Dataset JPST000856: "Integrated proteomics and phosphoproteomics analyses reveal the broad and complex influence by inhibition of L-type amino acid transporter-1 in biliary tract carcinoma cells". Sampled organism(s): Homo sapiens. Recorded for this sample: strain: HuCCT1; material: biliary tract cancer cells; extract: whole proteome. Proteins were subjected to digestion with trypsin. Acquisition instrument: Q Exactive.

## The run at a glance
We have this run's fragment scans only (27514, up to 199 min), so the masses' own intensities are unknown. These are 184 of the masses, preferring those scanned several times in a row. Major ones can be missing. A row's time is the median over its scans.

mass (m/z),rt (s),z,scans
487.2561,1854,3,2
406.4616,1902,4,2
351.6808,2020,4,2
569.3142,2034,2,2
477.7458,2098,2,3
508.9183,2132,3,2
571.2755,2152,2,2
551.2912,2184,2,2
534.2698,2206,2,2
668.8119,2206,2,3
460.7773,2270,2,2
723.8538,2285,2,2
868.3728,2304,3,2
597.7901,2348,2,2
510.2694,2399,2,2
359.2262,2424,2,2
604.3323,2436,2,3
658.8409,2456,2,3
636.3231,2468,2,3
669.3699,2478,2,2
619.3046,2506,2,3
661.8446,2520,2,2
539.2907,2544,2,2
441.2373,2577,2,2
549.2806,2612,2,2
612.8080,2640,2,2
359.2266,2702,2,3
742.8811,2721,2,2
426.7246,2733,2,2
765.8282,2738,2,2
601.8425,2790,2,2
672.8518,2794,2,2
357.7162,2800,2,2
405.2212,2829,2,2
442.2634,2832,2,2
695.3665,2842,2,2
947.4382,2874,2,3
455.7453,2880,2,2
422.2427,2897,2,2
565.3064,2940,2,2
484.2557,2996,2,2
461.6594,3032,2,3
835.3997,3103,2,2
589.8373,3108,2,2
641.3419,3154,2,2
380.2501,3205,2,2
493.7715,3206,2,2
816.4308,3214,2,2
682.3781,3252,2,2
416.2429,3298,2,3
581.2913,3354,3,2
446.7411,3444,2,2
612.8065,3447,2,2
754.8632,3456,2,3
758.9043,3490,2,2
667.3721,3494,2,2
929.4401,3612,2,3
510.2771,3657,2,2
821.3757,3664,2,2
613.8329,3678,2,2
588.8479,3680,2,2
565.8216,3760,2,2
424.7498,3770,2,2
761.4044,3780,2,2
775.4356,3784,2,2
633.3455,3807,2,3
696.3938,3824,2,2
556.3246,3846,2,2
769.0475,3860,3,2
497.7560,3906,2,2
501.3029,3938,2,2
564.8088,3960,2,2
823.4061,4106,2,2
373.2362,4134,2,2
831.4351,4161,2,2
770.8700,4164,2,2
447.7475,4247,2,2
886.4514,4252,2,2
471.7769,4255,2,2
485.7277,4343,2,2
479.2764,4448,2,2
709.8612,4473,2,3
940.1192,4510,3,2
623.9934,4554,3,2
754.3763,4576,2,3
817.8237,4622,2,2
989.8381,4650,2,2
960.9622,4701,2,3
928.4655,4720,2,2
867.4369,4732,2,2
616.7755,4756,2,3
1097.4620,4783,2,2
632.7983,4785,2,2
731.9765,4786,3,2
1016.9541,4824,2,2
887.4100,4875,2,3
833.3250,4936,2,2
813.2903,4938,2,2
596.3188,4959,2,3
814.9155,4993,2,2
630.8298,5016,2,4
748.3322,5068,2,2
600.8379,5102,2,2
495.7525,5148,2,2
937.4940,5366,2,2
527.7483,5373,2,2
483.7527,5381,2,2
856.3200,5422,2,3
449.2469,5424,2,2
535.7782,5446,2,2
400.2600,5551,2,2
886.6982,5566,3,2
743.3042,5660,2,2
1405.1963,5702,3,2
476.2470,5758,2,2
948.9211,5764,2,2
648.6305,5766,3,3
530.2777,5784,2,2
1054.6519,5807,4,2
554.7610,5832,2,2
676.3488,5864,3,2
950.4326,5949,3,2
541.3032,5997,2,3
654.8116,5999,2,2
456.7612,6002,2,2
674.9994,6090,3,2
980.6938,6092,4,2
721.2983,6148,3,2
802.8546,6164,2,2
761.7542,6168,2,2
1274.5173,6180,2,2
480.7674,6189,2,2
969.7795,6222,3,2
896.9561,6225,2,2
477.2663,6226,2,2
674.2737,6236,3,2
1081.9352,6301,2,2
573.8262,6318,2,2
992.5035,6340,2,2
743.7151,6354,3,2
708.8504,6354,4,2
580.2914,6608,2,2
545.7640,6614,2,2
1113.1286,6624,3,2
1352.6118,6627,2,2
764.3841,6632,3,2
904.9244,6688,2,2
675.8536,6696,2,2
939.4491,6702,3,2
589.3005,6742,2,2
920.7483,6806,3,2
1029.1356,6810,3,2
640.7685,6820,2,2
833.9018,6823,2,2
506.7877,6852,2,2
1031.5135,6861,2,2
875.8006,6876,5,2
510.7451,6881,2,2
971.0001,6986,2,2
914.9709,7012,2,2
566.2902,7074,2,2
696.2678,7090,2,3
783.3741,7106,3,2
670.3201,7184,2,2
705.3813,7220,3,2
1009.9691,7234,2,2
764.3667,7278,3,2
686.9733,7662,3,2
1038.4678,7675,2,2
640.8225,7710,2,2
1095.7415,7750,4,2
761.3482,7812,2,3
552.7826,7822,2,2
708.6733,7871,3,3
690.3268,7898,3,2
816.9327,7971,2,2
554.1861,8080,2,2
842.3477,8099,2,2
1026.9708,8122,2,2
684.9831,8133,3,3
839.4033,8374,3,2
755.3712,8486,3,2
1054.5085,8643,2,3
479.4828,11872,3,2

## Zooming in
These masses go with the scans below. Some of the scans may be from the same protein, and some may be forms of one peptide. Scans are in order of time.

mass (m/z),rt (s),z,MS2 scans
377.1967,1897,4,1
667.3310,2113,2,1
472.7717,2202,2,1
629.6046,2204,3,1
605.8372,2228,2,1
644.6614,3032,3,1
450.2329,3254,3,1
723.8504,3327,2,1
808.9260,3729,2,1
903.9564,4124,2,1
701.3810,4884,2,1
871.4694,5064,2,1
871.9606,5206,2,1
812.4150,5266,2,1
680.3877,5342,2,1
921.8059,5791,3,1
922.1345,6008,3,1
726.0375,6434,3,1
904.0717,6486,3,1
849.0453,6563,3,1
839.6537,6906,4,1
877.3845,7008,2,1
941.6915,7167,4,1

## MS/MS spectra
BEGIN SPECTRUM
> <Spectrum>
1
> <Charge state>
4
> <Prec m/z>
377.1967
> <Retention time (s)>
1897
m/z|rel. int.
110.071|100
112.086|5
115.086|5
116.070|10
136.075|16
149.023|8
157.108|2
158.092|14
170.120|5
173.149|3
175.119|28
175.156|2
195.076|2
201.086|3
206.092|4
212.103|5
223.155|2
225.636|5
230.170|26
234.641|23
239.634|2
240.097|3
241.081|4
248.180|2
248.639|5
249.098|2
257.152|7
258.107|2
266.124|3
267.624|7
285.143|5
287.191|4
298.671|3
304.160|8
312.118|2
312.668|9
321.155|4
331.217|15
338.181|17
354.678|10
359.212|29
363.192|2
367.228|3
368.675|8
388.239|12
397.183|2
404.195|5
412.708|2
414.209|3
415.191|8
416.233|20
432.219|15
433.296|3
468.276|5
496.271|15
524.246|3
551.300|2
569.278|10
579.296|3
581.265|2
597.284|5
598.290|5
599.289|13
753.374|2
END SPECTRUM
Fragment ions: immonium H 110.07, immonium R-NH3 112.09, y1-H2O 157.11, y1-NH3 158.09, y1 175.12, int. EA 201.09, cleaved tag 230.17, b2-H2O^2 239.63, int. QE-H2O 240.10, b2^2 248.64, int. QE 258.11, int. HQ 266.12, y4^2 285.14, y2 304.16, b3^2 312.67, a1 331.22, b1 359.21, b4-NH3^2 368.68, b5-NH3^2 404.20, b5^2 412.71, y3-H2O 414.21, y3-NH3 415.19, y3 432.22, a2 468.28, b2 496.27, y4 569.28, b4 753.37
Hits: {"(tmt)-EHQEALHQQ(deam)R": "good"}

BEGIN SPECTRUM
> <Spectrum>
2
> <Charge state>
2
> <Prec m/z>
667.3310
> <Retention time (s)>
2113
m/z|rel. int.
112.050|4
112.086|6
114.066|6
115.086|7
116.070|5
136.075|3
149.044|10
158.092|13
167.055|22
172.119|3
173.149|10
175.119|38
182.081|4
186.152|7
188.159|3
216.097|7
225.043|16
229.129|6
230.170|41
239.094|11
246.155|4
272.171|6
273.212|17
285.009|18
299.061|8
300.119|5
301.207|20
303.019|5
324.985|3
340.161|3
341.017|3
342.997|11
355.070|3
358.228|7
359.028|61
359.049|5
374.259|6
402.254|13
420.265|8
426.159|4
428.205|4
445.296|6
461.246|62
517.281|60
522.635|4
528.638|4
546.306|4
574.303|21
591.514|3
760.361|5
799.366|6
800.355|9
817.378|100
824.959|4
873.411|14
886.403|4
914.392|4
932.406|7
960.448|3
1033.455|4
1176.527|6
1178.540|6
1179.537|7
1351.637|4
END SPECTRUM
Fragment ions: immonium R-NH3 112.09, y1-NH3 158.09, y1 175.12, int. SQ 216.10, y2-NH3 229.13, cleaved tag 230.17, y2 246.16, a1 273.21, int. PSD 300.12, b1 301.21, a2 374.26, b2 402.25, y4 461.25, b3 517.28, a4 546.31, b4 574.30, y7 760.36, y8-H2O 799.37, y8-NH3 800.36, y8 817.38, b7 873.41, y9-H2O 914.39, y9 932.41, b8 960.45, y10 1033.46
Hits: {"(tmt)-ATN(deam)GPSDSQAR": "firm"}

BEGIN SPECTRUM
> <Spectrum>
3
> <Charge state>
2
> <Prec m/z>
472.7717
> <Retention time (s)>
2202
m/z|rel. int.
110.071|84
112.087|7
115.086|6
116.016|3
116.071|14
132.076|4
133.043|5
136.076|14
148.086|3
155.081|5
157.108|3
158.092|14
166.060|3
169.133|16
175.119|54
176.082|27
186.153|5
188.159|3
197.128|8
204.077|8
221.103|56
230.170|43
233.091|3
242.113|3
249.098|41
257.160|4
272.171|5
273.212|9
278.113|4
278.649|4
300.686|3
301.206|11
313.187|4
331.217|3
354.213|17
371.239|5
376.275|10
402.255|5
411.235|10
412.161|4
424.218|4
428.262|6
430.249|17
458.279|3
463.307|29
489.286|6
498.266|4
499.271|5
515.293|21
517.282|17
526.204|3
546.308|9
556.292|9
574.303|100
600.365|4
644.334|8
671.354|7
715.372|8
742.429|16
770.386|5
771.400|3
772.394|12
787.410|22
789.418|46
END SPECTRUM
Fragment ions: immonium R-NH3 112.09, y1-H2O 157.11, y1-NH3 158.09, y1 175.12, cleaved tag 230.17, int. SGP 242.11, y2-NH3 257.16, a1 273.21, b1 301.21, y3-NH3 354.21, y3 371.24, a2 402.26, y4-NH3 411.24, y4 428.26, b2 430.25, a3 489.29, y5-NH3 498.27, b3-H2O 499.27, y5 515.29, b3 517.28, a4 546.31, b4-H2O 556.29, b4 574.30, y6 644.33, b5 671.35
Hits: {"(tmt)-AQ(deam)SGPVR": "firm"}

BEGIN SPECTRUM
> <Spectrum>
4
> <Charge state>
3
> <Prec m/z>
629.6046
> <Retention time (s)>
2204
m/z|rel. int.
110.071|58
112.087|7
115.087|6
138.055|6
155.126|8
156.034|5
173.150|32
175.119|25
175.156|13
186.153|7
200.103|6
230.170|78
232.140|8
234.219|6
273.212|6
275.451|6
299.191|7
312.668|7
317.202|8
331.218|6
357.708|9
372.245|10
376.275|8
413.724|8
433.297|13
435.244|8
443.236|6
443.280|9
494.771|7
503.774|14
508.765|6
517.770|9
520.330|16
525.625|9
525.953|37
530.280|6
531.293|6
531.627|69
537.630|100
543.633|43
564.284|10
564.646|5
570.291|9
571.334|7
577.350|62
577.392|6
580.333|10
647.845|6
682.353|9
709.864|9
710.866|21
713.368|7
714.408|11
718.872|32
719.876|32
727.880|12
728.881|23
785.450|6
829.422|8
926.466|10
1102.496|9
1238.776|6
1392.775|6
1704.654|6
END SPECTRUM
Fragment ions: immonium H 110.07, immonium R-NH3 112.09, cleaved tag 230.17, b1 317.20, y5^2 357.71, y1 376.28, y2 433.30, y3 520.33, y4 577.35, y5 714.41, y6 785.45
Hits: {"(tmt)-SAS(ph)RS(ph)GS(ph)AHGSGK(tmt)": "fair", "(tmt)-S(ph)ASRS(ph)GS(ph)AHGSGK(tmt)": "speculative", "(tmt)-S(ph)AS(ph)RS(ph)GSAHGSGK(tmt)": "speculative", "(tmt)-S(ph)AS(ph)RSGS(ph)AHGSGK(tmt)": "speculative"}

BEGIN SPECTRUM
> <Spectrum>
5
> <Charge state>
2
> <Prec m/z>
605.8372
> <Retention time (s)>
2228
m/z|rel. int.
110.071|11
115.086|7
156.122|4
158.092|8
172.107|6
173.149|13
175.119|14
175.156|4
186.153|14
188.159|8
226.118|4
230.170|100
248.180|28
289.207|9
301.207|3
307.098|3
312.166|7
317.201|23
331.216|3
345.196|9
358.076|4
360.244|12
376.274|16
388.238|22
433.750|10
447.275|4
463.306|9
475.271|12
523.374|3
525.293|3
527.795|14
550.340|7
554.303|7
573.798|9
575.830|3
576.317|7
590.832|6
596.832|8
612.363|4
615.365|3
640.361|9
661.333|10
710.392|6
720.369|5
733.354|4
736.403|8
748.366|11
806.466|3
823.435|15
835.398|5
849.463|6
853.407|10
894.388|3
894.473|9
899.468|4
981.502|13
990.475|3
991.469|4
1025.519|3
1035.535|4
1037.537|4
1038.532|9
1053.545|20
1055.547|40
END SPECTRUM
Fragment ions: cleaved tag 230.17, a1 289.21, b1 317.20, a2 360.24, y1 376.27, b2 388.24, a3 447.28, y2 463.31, b3 475.27, y3 550.34, precursor-H2O^2 596.83, b5 661.33, a6 720.37, y5 736.40, b6 748.37, y6 823.44, b7 835.40, y7 894.47
Hits: {"(tmt)-SASEGSSK(tmt)": "firm"}

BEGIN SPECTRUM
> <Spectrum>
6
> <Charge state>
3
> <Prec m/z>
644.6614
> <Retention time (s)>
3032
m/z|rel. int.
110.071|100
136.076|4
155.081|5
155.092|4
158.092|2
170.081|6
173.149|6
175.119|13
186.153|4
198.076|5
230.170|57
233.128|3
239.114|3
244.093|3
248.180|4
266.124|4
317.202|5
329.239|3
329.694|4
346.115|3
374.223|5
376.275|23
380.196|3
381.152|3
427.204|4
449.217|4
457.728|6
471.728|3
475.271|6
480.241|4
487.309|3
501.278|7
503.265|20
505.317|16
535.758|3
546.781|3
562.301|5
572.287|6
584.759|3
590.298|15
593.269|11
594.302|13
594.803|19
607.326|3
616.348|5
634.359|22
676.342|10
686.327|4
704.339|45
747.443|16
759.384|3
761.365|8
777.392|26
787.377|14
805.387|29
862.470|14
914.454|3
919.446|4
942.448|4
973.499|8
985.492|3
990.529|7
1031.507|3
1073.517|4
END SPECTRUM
Fragment ions: immonium H 110.07, cleaved tag 230.17, int. TH 239.11, int. QD 244.09, int. HQ 266.12, b1 317.20, b2 374.22, y1 376.28, int. HQD 381.15, b7^2 471.73, a3 475.27, y2-H2O 487.31, b3 503.27, y2 505.32, b8^2 535.76, a4 562.30, b4-H2O 572.29, b9-NH3^2 584.76, b4 590.30, b9^2 593.27, y3-H2O 616.35, y3 634.36, a5 676.34, b5-H2O 686.33, b5 704.34, y4 747.44, a6 777.39, b6-H2O 787.38, b6 805.39, y5 862.47, a7 914.45, b7 942.45, y6-NH3 973.50, y6 990.53
Hits: {"(tmt)-SGESNTHQDIEEK(tmt)": "firm"}

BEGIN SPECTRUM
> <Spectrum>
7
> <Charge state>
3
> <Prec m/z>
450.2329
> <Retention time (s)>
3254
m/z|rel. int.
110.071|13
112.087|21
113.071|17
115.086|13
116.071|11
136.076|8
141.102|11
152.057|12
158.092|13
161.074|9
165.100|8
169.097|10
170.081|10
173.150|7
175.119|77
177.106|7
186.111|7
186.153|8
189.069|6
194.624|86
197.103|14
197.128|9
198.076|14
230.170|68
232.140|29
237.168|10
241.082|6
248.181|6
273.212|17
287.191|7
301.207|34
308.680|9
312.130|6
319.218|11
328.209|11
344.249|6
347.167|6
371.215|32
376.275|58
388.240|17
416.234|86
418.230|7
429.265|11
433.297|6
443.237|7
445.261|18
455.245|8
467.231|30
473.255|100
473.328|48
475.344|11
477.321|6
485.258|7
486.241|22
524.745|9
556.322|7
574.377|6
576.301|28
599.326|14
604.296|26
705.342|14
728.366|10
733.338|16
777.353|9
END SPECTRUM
Fragment ions: immonium R-NH3 112.09, y1-NH3 158.09, int. GM-CO 161.07, y1 175.12, y3-NH3^2 186.11, int. GM 189.07, y3^2 194.62, cleaved tag 230.17, a1 273.21, b1 301.21, y5^2 308.68, y3-NH3 371.22, y3 388.24, b2 416.23, a3 445.26, b3-H2O 455.25, y8^2 467.23, b3 473.26, y4-H2O 485.26, y4-NH3 486.24, y9^2 524.75, a4 576.30, y5-NH3 599.33, b4 604.30, a5 705.34, y6-NH3 728.37, b5 733.34
Hits: {"(tmt)-AN(deam)GMELDGRR": "firm"}

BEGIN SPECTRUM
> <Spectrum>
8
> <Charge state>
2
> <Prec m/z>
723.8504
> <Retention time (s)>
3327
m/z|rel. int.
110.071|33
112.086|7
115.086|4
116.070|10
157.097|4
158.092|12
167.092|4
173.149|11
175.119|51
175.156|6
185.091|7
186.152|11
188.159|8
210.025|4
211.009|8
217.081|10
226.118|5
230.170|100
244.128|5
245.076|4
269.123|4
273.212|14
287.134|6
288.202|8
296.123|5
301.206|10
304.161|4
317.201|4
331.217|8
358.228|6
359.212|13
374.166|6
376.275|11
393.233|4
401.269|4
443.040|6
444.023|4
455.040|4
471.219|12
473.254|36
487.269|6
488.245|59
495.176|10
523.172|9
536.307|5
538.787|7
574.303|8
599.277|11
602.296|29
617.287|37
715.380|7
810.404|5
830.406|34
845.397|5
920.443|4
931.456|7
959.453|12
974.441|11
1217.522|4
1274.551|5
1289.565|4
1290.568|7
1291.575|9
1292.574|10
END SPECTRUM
Fragment ions: immonium R-NH3 112.09, int. PS-CO 157.10, y1-NH3 158.09, y1 175.12, int. PS 185.09, int. SE 217.08, cleaved tag 230.17, int. DE 245.08, a1 273.21, y2-NH3 287.13, b1 301.21, y2 304.16, b2 358.23, y3-NH3 374.17, y4-NH3 471.22, b3 473.25, y4 488.25, a4 574.30, y5-H2O 599.28, b4 602.30, y5 617.29, b5 715.38, b6 830.41, y7 845.40, a7 931.46, b7 959.45, y8 974.44
Hits: {"(tmt)-AGDEIDEPSER": "firm"}

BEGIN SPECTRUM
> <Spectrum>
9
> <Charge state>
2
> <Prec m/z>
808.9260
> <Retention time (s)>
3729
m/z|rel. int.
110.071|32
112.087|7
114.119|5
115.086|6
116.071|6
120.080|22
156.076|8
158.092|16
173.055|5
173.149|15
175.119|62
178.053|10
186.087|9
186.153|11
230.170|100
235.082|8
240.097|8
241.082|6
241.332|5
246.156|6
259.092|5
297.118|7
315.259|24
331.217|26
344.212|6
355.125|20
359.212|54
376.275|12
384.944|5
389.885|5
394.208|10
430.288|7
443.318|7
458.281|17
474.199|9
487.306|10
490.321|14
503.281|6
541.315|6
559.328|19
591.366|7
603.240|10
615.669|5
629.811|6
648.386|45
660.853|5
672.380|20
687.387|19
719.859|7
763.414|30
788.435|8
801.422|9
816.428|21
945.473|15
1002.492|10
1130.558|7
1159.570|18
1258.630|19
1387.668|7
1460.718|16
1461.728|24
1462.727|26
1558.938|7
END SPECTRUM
Fragment ions: immonium R-NH3 112.09, y1-NH3 158.09, y1 175.12, cleaved tag 230.17, y2 246.16, a1 331.22, b1 359.21, a2 430.29, b2 458.28, b3-H2O 541.32, b3 559.33, y6 672.38, b4 687.39, a5 788.44, y7 801.42, b5 816.43, b6 945.47, b7 1002.49, b8 1130.56, y10 1159.57
Hits: {"(tmt)-Q(deam)VTQEEGQQLAR": "firm"}

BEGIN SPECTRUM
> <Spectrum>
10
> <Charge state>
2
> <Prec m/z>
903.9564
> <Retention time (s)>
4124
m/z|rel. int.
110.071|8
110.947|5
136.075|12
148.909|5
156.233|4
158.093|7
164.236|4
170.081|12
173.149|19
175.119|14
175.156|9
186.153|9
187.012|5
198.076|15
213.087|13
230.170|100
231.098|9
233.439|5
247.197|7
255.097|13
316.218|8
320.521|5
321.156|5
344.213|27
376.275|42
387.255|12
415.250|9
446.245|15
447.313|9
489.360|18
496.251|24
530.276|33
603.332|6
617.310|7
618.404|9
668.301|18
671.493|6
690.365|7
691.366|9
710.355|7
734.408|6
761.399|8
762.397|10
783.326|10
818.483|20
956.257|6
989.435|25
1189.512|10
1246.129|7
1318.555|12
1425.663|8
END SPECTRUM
Fragment ions: cleaved tag 230.17, a1 316.22, b1 344.21, y1 376.28, a2 387.26, b2 415.25, y2 489.36, b3 530.28, b4 617.31, y3 618.40, y5 818.48, b7 989.44, b9 1189.51, b10 1318.56
Hits: {"(tmt)-NADSQEDAEELK(tmt)": "firm"}

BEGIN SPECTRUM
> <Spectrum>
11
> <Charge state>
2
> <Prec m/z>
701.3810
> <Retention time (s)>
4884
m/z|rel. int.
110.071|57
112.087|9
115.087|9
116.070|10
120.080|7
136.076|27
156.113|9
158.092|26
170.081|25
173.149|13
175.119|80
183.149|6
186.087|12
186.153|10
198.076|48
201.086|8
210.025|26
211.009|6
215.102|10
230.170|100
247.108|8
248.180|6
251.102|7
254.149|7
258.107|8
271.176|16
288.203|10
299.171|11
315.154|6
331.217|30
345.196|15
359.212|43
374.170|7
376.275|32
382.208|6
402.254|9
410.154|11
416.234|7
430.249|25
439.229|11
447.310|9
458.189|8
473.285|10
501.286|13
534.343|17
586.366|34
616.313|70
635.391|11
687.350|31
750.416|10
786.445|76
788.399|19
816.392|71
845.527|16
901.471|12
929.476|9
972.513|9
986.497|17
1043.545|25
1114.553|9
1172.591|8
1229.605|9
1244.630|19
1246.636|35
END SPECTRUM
Fragment ions: immonium R-NH3 112.09, y1-NH3 158.09, y1 175.12, int. GQ 186.09, int. AE 201.09, cleaved tag 230.17, int. AAD 258.11, y2-NH3 271.18, y2 288.20, int. LGQ 299.17, a1 331.22, b1 359.21, a2 402.25, b2 430.25, y4 473.29, b3 501.29, y5 586.37, b4 616.31, b5 687.35, y7 786.45, a6 788.40, b6 816.39, y8 901.47, b7 929.48, y9 972.51, b8 986.50, y10 1043.55, b9 1114.55
Hits: {"(tmt)-EAADAELGQLR": "firm"}

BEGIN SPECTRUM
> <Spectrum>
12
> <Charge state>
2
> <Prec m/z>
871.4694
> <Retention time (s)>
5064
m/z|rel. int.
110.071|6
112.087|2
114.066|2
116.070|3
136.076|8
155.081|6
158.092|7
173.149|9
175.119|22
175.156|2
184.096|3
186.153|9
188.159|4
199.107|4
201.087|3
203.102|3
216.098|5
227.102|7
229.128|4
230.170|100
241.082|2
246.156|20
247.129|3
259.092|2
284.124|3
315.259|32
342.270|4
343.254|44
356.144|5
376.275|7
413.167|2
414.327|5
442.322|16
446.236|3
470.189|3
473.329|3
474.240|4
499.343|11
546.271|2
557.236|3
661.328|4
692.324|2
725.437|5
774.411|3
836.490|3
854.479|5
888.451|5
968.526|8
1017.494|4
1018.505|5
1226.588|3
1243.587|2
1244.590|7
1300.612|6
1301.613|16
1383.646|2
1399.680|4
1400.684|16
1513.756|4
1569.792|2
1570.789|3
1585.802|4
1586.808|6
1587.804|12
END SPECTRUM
Fragment ions: immonium R-NH3 112.09, int. GP 155.08, y1-NH3 158.09, y1 175.12, int. PE-CO 199.11, int. AE 201.09, int. SQ 216.10, int. PE 227.10, y2-NH3 229.13, cleaved tag 230.17, int. EE-H2O 241.08, y2 246.16, int. EE 259.09, int. GPE 284.12, a1 315.26, b1 343.25, int. PEE 356.14, int. GPEE 413.17, a2 414.33, b2 442.32, y4 446.24, int. PEEN 470.19, b3 499.34, y6 661.33, b5 725.44, y7 774.41, b6 854.48, y8 888.45, b7 968.53, y9 1017.49, y9 13C 1018.51, y11 1243.59, y12 1300.61, y13 1399.68
Hits: {"(tmt)-IVGPEENLSQAEAR": "firm"}

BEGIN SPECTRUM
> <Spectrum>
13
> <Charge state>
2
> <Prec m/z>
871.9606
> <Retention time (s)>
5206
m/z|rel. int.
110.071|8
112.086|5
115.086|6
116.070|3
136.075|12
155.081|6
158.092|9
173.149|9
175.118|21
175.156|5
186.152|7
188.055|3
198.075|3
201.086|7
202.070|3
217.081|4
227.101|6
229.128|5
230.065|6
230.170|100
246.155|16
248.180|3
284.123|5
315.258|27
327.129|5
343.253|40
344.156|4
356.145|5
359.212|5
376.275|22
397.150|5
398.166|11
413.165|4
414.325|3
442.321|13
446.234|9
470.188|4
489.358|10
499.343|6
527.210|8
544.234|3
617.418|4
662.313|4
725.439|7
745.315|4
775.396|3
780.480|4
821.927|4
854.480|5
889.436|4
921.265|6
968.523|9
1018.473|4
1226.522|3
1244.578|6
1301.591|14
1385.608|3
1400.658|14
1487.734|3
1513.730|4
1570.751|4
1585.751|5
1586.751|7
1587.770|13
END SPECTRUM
Against scan 12, the neutral mass is about 0.98 Da heavier. The peaks in common include scan 12's b2, b3, b5, b6, b7, y1, y2 and y4. Moved by the same mass: scan 12's y6 to 662.31, y7 to 775.40, y8 to 889.44, y9 to 1018.47, y11 to 1244.58.
Fragment ions: immonium R-NH3 112.09, y1-NH3 158.09, y1 175.12, y2-NH3 229.13, cleaved tag 230.17, y2 246.16, int. GPE 284.12, a1 315.26, b1 343.25, int. PEE 356.15, int. GPEE 413.17, a2 414.33, b2 442.32, y4 446.23, int. PEEN 470.19, b3 499.34, y6 662.31, b5 725.44, y7 775.40, b6 854.48, y8 889.44, b7 968.52, y9 1018.47, y11 1244.58, y12 1301.59, y13 1400.66
Hits: {"(tmt)-IVGPEENLSQ(deam)AEAR": "firm"}

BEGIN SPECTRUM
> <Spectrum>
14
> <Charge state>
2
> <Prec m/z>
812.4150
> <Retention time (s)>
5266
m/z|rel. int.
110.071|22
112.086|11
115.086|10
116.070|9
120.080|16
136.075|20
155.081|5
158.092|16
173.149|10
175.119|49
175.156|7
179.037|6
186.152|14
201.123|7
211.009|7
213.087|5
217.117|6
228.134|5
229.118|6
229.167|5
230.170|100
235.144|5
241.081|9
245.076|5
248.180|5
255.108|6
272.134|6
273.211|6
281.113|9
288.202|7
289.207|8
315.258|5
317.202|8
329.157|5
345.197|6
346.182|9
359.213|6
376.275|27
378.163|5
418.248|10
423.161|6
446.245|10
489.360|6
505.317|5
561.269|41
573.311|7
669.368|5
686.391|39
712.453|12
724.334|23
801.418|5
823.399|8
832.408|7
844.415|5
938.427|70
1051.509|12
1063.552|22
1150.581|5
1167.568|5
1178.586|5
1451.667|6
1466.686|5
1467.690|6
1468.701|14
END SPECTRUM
Fragment ions: immonium R-NH3 112.09, immonium Y 136.08, y1-NH3 158.09, y1 175.12, int. DI-CO 201.12, int. VQ 228.13, int. DI 229.12, cleaved tag 230.17, int. ED 245.08, y2-NH3 272.13, a1 289.21, b1 317.20, y3-NH3 329.16, y3 346.18, int. DYV 378.16, a2 418.25, b2 446.25, b3 561.27, y5 573.31, y6-NH3 669.37, y6 686.39, b4 724.33, y7 801.42, b5 823.40, b6 938.43, b7 1051.51, y9 1063.55, b8 1150.58, y10 1178.59
Hits: {"(tmt)-SEDYVDIVQGNR": "firm"}

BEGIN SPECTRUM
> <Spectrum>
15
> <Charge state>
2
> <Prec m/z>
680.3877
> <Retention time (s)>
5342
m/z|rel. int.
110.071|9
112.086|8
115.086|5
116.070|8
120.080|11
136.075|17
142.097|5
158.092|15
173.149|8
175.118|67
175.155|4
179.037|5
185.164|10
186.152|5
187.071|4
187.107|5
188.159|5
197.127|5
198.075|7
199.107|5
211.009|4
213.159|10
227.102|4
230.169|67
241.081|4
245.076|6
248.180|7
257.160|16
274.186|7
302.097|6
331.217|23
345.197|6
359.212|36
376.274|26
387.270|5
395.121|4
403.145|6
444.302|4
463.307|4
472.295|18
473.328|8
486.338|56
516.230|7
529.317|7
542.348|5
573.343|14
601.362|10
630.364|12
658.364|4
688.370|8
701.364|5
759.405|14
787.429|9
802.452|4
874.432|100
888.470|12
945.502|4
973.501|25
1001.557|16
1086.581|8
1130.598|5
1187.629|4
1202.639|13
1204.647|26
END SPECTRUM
Fragment ions: immonium R-NH3 112.09, y1-NH3 158.09, y1 175.12, int. VL-CO 185.16, int. GE 187.07, int. VL 213.16, cleaved tag 230.17, int. ED 245.08, y2-NH3 257.16, y2 274.19, int. GED 302.10, a1 331.22, b1 359.21, y3 387.27, int. TGED 403.15, a2 444.30, b2 472.30, y4 486.34, b3 573.34, y5 601.36, b4 630.36, b5 759.41, y7 787.43, b6 874.43, y8 888.47, a7 945.50, b7 973.50, y9 1001.56, b8 1086.58
Hits: {"(tmt)-ELTGEDVLVR": "firm"}

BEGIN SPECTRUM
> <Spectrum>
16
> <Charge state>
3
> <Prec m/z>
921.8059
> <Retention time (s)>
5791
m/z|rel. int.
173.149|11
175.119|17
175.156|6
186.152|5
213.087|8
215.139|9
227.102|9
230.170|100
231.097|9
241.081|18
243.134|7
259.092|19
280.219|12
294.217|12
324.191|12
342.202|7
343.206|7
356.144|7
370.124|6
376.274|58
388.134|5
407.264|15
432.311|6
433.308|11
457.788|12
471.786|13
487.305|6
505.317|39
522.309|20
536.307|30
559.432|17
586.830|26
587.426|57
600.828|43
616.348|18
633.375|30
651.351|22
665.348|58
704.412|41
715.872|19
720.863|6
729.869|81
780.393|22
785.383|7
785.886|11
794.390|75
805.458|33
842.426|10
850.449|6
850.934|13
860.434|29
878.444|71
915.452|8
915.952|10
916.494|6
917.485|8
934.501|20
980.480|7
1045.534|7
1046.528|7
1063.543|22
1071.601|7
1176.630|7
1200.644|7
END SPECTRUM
Fragment ions: int. ET-H2O 213.09, int. EL-CO 215.14, int. PE 227.10, cleaved tag 230.17, int. ET 231.10, int. EE-H2O 241.08, int. EL 243.13, int. EE 259.09, b1^2 294.22, int. PEE 356.14, int. EEE-H2O 370.12, y1 376.27, int. EEE 388.13, b3^2 407.26, b4^2 471.79, y2-H2O 487.31, y2 505.32, b5^2 536.31, a1 559.43, b1 587.43, b6^2 600.83, y3-NH3 616.35, y3 633.38, b7^2 665.35, y4 704.41, b8-H2O^2 720.86, b8^2 729.87, b9-H2O^2 785.38, b9-H2O^2 13C 785.89, b9^2 794.39, y5 805.46, b10-NH3^2 842.43, b10^2 850.93, b11^2 915.45, b11^2 13C 915.95, y6-H2O 916.49, y6 934.50, y7-H2O 1045.53, y7-H2O 13C 1046.53, y7 1063.54, b5 1071.60, y8 1176.63, b6 1200.64
Hits: {"(tmt)-K(tmt)PEEEEEEELEETAQEK(tmt)": "firm"}

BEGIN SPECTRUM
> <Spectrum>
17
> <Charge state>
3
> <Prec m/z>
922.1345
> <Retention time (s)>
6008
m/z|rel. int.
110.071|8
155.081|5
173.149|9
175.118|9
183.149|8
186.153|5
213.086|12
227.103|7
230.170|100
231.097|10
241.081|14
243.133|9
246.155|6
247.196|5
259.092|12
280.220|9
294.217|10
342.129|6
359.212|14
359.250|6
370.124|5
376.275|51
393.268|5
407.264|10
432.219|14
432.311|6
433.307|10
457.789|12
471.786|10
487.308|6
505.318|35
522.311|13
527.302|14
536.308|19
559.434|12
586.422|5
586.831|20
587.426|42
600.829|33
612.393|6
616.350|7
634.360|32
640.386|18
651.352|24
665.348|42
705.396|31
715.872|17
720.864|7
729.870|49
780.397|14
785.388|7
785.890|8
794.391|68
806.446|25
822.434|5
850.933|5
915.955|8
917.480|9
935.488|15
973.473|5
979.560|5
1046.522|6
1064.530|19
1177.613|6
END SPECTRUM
Relative to scan 16, this peptide measures about 0.99 Da heavier. Recurring here: scan 16's b5^2, b6^2, b7^2, b8^2, b9^2, b10^2, y1 and y2. Shifted by that mass: scan 16's y3 to 634.36, y4 to 705.40, y5 to 806.45, y6 to 935.49, y7 to 1064.53.
Fragment ions: int. ET-H2O 213.09, int. PE 227.10, cleaved tag 230.17, int. ET 231.10, int. EE-H2O 241.08, int. EL 243.13, int. EE 259.09, b1^2 294.22, y1-NH3 359.25, y1 376.28, b3^2 407.26, b4^2 471.79, y2-H2O 487.31, y2 505.32, b5-H2O^2 527.30, b5^2 536.31, a1 559.43, b1 587.43, b6^2 600.83, y3-H2O 616.35, y3 634.36, b7^2 665.35, y4 705.40, b8-H2O^2 720.86, b8^2 729.87, b9-H2O^2 785.39, b9-H2O^2 13C 785.89, b9^2 794.39, y5 806.45, b10^2 850.93, y6-H2O 917.48, y6 935.49, y7-H2O 1046.52, y7 1064.53, y8 1177.61
Hits: {"(tmt)-K(tmt)PEEEEEEELEETAQ(deam)EK(tmt)": "firm"}

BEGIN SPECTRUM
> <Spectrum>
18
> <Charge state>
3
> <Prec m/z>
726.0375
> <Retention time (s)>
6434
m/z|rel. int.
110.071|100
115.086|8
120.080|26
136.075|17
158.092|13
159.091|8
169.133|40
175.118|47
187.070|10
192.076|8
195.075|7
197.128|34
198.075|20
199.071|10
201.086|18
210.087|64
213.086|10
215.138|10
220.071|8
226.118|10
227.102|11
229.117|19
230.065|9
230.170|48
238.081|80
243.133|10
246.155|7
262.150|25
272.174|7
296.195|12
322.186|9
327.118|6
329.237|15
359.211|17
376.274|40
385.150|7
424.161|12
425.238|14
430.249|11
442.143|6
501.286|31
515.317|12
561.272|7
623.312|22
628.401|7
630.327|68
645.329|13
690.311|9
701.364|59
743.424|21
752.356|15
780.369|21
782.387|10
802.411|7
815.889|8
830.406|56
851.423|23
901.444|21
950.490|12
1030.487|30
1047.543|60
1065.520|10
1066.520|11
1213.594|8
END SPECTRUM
Fragment ions: immonium Y 136.08, y1-NH3 158.09, y1 175.12, cleaved tag 230.17, int. VPV 296.20, b1 359.21, int. EVPV 425.24, b2 430.25, b3 501.29, y5 623.31, b4 630.33, b5 701.36, y6 752.36, a6 802.41, b6 830.41, y7 851.42, b7 901.44, y8 950.49, b8 1030.49, y9 1047.54
Hits: {"(tmt)-EAAEAEAEVPVVQ(deam)YVGER": "firm"}

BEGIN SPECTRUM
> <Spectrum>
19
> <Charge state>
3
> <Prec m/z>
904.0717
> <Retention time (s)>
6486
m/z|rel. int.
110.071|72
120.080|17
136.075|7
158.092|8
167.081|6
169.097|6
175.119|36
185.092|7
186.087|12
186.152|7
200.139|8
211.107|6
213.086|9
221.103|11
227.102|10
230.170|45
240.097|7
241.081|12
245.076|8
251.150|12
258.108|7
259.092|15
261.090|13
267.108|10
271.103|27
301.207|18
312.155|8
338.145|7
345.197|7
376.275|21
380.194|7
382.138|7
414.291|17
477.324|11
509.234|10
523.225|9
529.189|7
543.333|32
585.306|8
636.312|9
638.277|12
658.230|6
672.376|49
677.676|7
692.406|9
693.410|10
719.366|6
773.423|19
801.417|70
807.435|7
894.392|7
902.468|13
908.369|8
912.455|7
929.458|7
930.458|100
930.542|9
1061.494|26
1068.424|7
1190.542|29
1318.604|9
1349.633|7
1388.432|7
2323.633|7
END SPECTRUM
Fragment ions: immonium H 110.07, int. GQ-CO 158.09, int. GQ 186.09, cleaved tag 230.17, int. EQ-H2O 240.10, int. EE-H2O 241.08, int. HL 251.15, int. EQ 258.11, int. EE 259.09, int. EM 261.09, int. EH 267.11, y2 271.10, b1 301.21, int. AEH 338.15, int. EHL 380.19, y3-H2O 382.14, b2 414.29, int. EHLE 509.23, y4 529.19, b3 543.33, y5 658.23, b4 672.38, a5 773.42, b5 801.42, a6 902.47, y7 908.37, b6-H2O 912.46, b6 930.46, b7 1061.49, b8 1190.54, b9 1318.60
Hits: {"(tmt)-ALEEEEMEQVGQAEHLEEEHD": "firm"}

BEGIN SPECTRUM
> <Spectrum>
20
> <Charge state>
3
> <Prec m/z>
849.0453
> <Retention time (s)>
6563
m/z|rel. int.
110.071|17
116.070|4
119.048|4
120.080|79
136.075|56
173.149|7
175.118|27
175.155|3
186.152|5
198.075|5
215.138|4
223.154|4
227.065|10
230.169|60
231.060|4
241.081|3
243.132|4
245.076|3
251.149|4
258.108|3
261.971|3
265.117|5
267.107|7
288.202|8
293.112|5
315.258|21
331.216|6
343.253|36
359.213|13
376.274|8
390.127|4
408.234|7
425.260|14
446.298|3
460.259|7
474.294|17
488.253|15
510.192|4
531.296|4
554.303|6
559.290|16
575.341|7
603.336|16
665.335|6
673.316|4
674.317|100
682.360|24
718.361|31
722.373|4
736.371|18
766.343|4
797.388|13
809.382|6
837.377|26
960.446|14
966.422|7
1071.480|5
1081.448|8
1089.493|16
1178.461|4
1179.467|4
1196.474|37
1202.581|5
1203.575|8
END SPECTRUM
Fragment ions: immonium H 110.07, immonium F 120.08, immonium Y 136.08, y1 175.12, int. LE-CO 215.14, int. HI-CO 223.15, int. ED-H2O 227.07, cleaved tag 230.17, int. DD 231.06, int. LE 243.13, int. ED 245.08, int. HI 251.15, int. QE 258.11, int. YE-CO 265.12, int. EH 267.11, y2 288.20, int. YE 293.11, a1 331.22, b1 359.21, y3-NH3 408.23, y3 425.26, a2 460.26, b2 488.25, int. DQEH 510.19, a3 531.30, y4 554.30, b3 559.29, y5-NH3 665.34, b4 674.32, y5 682.36, y6 797.39, a5 809.38, b5 837.38, y7 960.45, b6 966.42, y8-H2O 1071.48, b7 1081.45, y8 1089.49, b8-H2O 1178.46, b8-H2O 13C 1179.47, b8 1196.47, y9 1202.58, y9 13C 1203.58
Hits: {"(tmt)-EEADYEDDFLEYDQEHIR": "firm"}

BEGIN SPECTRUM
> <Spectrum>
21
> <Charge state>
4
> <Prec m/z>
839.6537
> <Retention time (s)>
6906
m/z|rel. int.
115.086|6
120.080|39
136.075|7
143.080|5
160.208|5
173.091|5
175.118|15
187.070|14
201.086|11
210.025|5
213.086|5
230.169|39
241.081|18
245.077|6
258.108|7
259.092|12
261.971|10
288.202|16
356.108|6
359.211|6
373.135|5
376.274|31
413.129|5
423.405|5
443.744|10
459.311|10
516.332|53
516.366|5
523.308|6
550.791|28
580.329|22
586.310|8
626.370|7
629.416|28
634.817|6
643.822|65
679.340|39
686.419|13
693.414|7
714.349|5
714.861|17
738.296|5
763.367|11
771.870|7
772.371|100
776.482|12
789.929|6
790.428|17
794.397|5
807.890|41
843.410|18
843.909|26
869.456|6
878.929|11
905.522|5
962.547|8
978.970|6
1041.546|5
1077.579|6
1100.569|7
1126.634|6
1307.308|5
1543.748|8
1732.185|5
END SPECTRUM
Fragment ions: int. AA-CO 115.09, immonium F 120.08, int. AA 143.08, int. AE-CO 173.09, int. DA 187.07, int. AE 201.09, cleaved tag 230.17, int. EE-H2O 241.08, int. ED 245.08, int. ADA 258.11, int. EE 259.09, int. DADA 373.14, y1 376.27, b5^2 443.74, y2-CH4SO 459.31, y3-CH4SO 516.33, y2 523.31, b7^2 550.79, y3 580.33, b8^2 586.31, y4-CH4SO 629.42, b9-H2O^2 634.82, b9^2 643.82, b10^2 679.34, y4 693.41, b11^2 714.86, b12-H2O^2 763.37, b12^2 772.37, y5-CH4SO 776.48, b13^2 807.89, b14^2 843.41, b14^2 13C 843.91, b5-NH3 869.46, b15^2 878.93, y6-CH4SO 905.52, y7-CH4SO 962.55, b17^2 978.97, y8-CH4SO 1077.58, b7 1100.57, b12 1543.75
Hits: {"(tmt)-LREEEVDADAADAAAAEEEDGEFLGM(ox)K(tmt)": "firm"}

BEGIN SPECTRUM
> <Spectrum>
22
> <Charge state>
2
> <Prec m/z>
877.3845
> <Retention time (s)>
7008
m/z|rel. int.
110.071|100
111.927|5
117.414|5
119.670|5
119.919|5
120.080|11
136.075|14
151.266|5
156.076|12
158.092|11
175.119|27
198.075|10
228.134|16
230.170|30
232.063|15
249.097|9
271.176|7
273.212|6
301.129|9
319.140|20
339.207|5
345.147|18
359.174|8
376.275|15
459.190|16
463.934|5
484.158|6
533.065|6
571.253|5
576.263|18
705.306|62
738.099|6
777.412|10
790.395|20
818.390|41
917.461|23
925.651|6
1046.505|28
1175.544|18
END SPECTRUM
Fragment ions: immonium H 110.07, immonium Y 136.08, cleaved tag 230.17, a1 273.21, y2-H2O 301.13, y2 319.14, b3 576.26, b4 705.31, a5 790.40, b5 818.39, b6 917.46, b7 1046.51, b8 1175.54
Hits: {"(tmt)-AC(cam)DELVEEMEHY": "firm"}

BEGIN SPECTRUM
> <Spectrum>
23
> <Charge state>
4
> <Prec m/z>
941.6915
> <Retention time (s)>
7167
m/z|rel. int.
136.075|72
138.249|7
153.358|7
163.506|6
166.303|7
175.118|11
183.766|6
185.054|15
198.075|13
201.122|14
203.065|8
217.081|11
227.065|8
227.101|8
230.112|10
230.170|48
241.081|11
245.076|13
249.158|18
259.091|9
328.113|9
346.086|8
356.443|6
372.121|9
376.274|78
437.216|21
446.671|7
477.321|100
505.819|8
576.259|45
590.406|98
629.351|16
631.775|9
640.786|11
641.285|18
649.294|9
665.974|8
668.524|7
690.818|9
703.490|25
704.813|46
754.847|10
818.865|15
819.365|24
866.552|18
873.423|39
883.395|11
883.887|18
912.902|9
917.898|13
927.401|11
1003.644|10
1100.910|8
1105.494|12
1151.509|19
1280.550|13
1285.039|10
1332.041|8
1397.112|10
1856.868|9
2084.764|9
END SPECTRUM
Fragment ions: immonium Y 136.08, int. SL 201.12, int. ES 217.08, int. DE-H2O 227.07, cleaved tag 230.17, int. EE-H2O 241.08, int. DE 245.08, int. EE 259.09, int. DDN(deam) 346.09, y1 376.27, b5^2 437.22, y2 477.32, b7^2 576.26, y3 590.41, b3 629.35, b8-H2O^2 631.78, b8^2 640.79, b8^2 13C 641.29, y4 703.49, b9^2 704.81, b11^2 818.87, b11^2 13C 819.37, y5 866.55, b5 873.42, b13-H2O^2 917.90, b7 1151.51, b8 1280.55
Hits: {"(tmt)-RQDEDYDEQVEESLQDEDDN(deam)DVYILTK(tmt) via the M+1 peak": "tentative", "(tmt)-RQDEDYDEQ(deam)VEESLQDEDDNDVYILTK(tmt) via the M+1 peak": "speculative"}

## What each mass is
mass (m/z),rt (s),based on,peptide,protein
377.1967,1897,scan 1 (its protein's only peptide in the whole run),(tmt)-EHQEALHQQ(deam)R,GOLIM4 (rests on one peptide)
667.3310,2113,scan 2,(tmt)-ATN(deam)GPSDSQAR,KIAA1671
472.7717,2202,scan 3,(tmt)-AQ(deam)SGPVR,CAP1
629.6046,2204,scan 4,(tmt)-SAS(ph)RS(ph)GS(ph)AHGSGK(tmt) (site uncertain),TRA2B
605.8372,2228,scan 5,(tmt)-SASEGSSK(tmt),CLPX
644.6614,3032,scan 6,(tmt)-SGESNTHQDIEEK(tmt),CLPX
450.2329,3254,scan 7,(tmt)-AN(deam)GMELDGRR,TRA2B (or a close relative)
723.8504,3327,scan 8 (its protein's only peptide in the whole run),(tmt)-AGDEIDEPSER,ZNF512 (rests on one peptide)
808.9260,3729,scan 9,(tmt)-Q(deam)VTQEEGQQLAR,RRAS2
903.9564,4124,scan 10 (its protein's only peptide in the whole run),(tmt)-NADSQEDAEELK(tmt),JCAD (rests on one peptide)
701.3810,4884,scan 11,(tmt)-EAADAELGQLR,GOLGA3
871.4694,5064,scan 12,(tmt)-IVGPEENLSQAEAR,PLOD2
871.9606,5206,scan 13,(tmt)-IVGPEENLSQ(deam)AEAR,PLOD2
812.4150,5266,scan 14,(tmt)-SEDYVDIVQGNR,PLOD2
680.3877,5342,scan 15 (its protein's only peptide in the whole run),(tmt)-ELTGEDVLVR,PSMD5 (rests on one peptide)
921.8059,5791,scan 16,(tmt)-K(tmt)PEEEEEEELEETAQEK(tmt),RRP9
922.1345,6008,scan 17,(tmt)-K(tmt)PEEEEEEELEETAQ(deam)EK(tmt),RRP9
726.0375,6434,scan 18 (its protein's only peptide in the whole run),(tmt)-EAAEAEAEVPVVQ(deam)YVGER,RCC1L (rests on one peptide)
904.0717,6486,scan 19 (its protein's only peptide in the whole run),(tmt)-ALEEEEMEQVGQAEHLEEEHD,GOLIM4 (rests on one peptide)
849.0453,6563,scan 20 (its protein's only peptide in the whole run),(tmt)-EEADYEDDFLEYDQEHIR,DICER1 (rests on one peptide)
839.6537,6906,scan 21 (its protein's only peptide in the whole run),(tmt)-LREEEVDADAADAAAAEEEDGEFLGM(ox)K(tmt),YIPF3 (rests on one peptide)
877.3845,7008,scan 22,(tmt)-AC(cam)DELVEEMEHY,PLOD2
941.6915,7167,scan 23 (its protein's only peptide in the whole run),(tmt)-RQDEDYDEQVEESLQDEDDN(deam)DVYILTK(tmt) via the M+1 peak (uncertain),IPO5 (rests on one peptide)

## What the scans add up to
- Scans 1 and 19: 2 peptides of Golgi integral membrane protein 4 (GOLIM4, O00461). These scans cover residues 342-362 and 429-438 of its 696 residues.
- Scans 4 and 7: 2 peptides of Transformer-2 protein homolog beta (TRA2B, P62995). These scans cover residues 16-28 and 179-188 of its 288 residues. 1 of the peptides could also come from a close relative.
- Scans 5 and 6: 2 peptides of ATP-dependent clpX-like chaperone, mitochondrial (CLPX, O76031). These scans cover residues 82-89 and 463-475 of its 633 residues.
- Scans 12, 13, 14 and 22: 3 peptides of Procollagen-lysine,2-oxoglutarate 5-dioxygenase 2 (PLOD2, O00469). These scans cover residues 359-372, 441-452 and 575-586 of its 737 residues.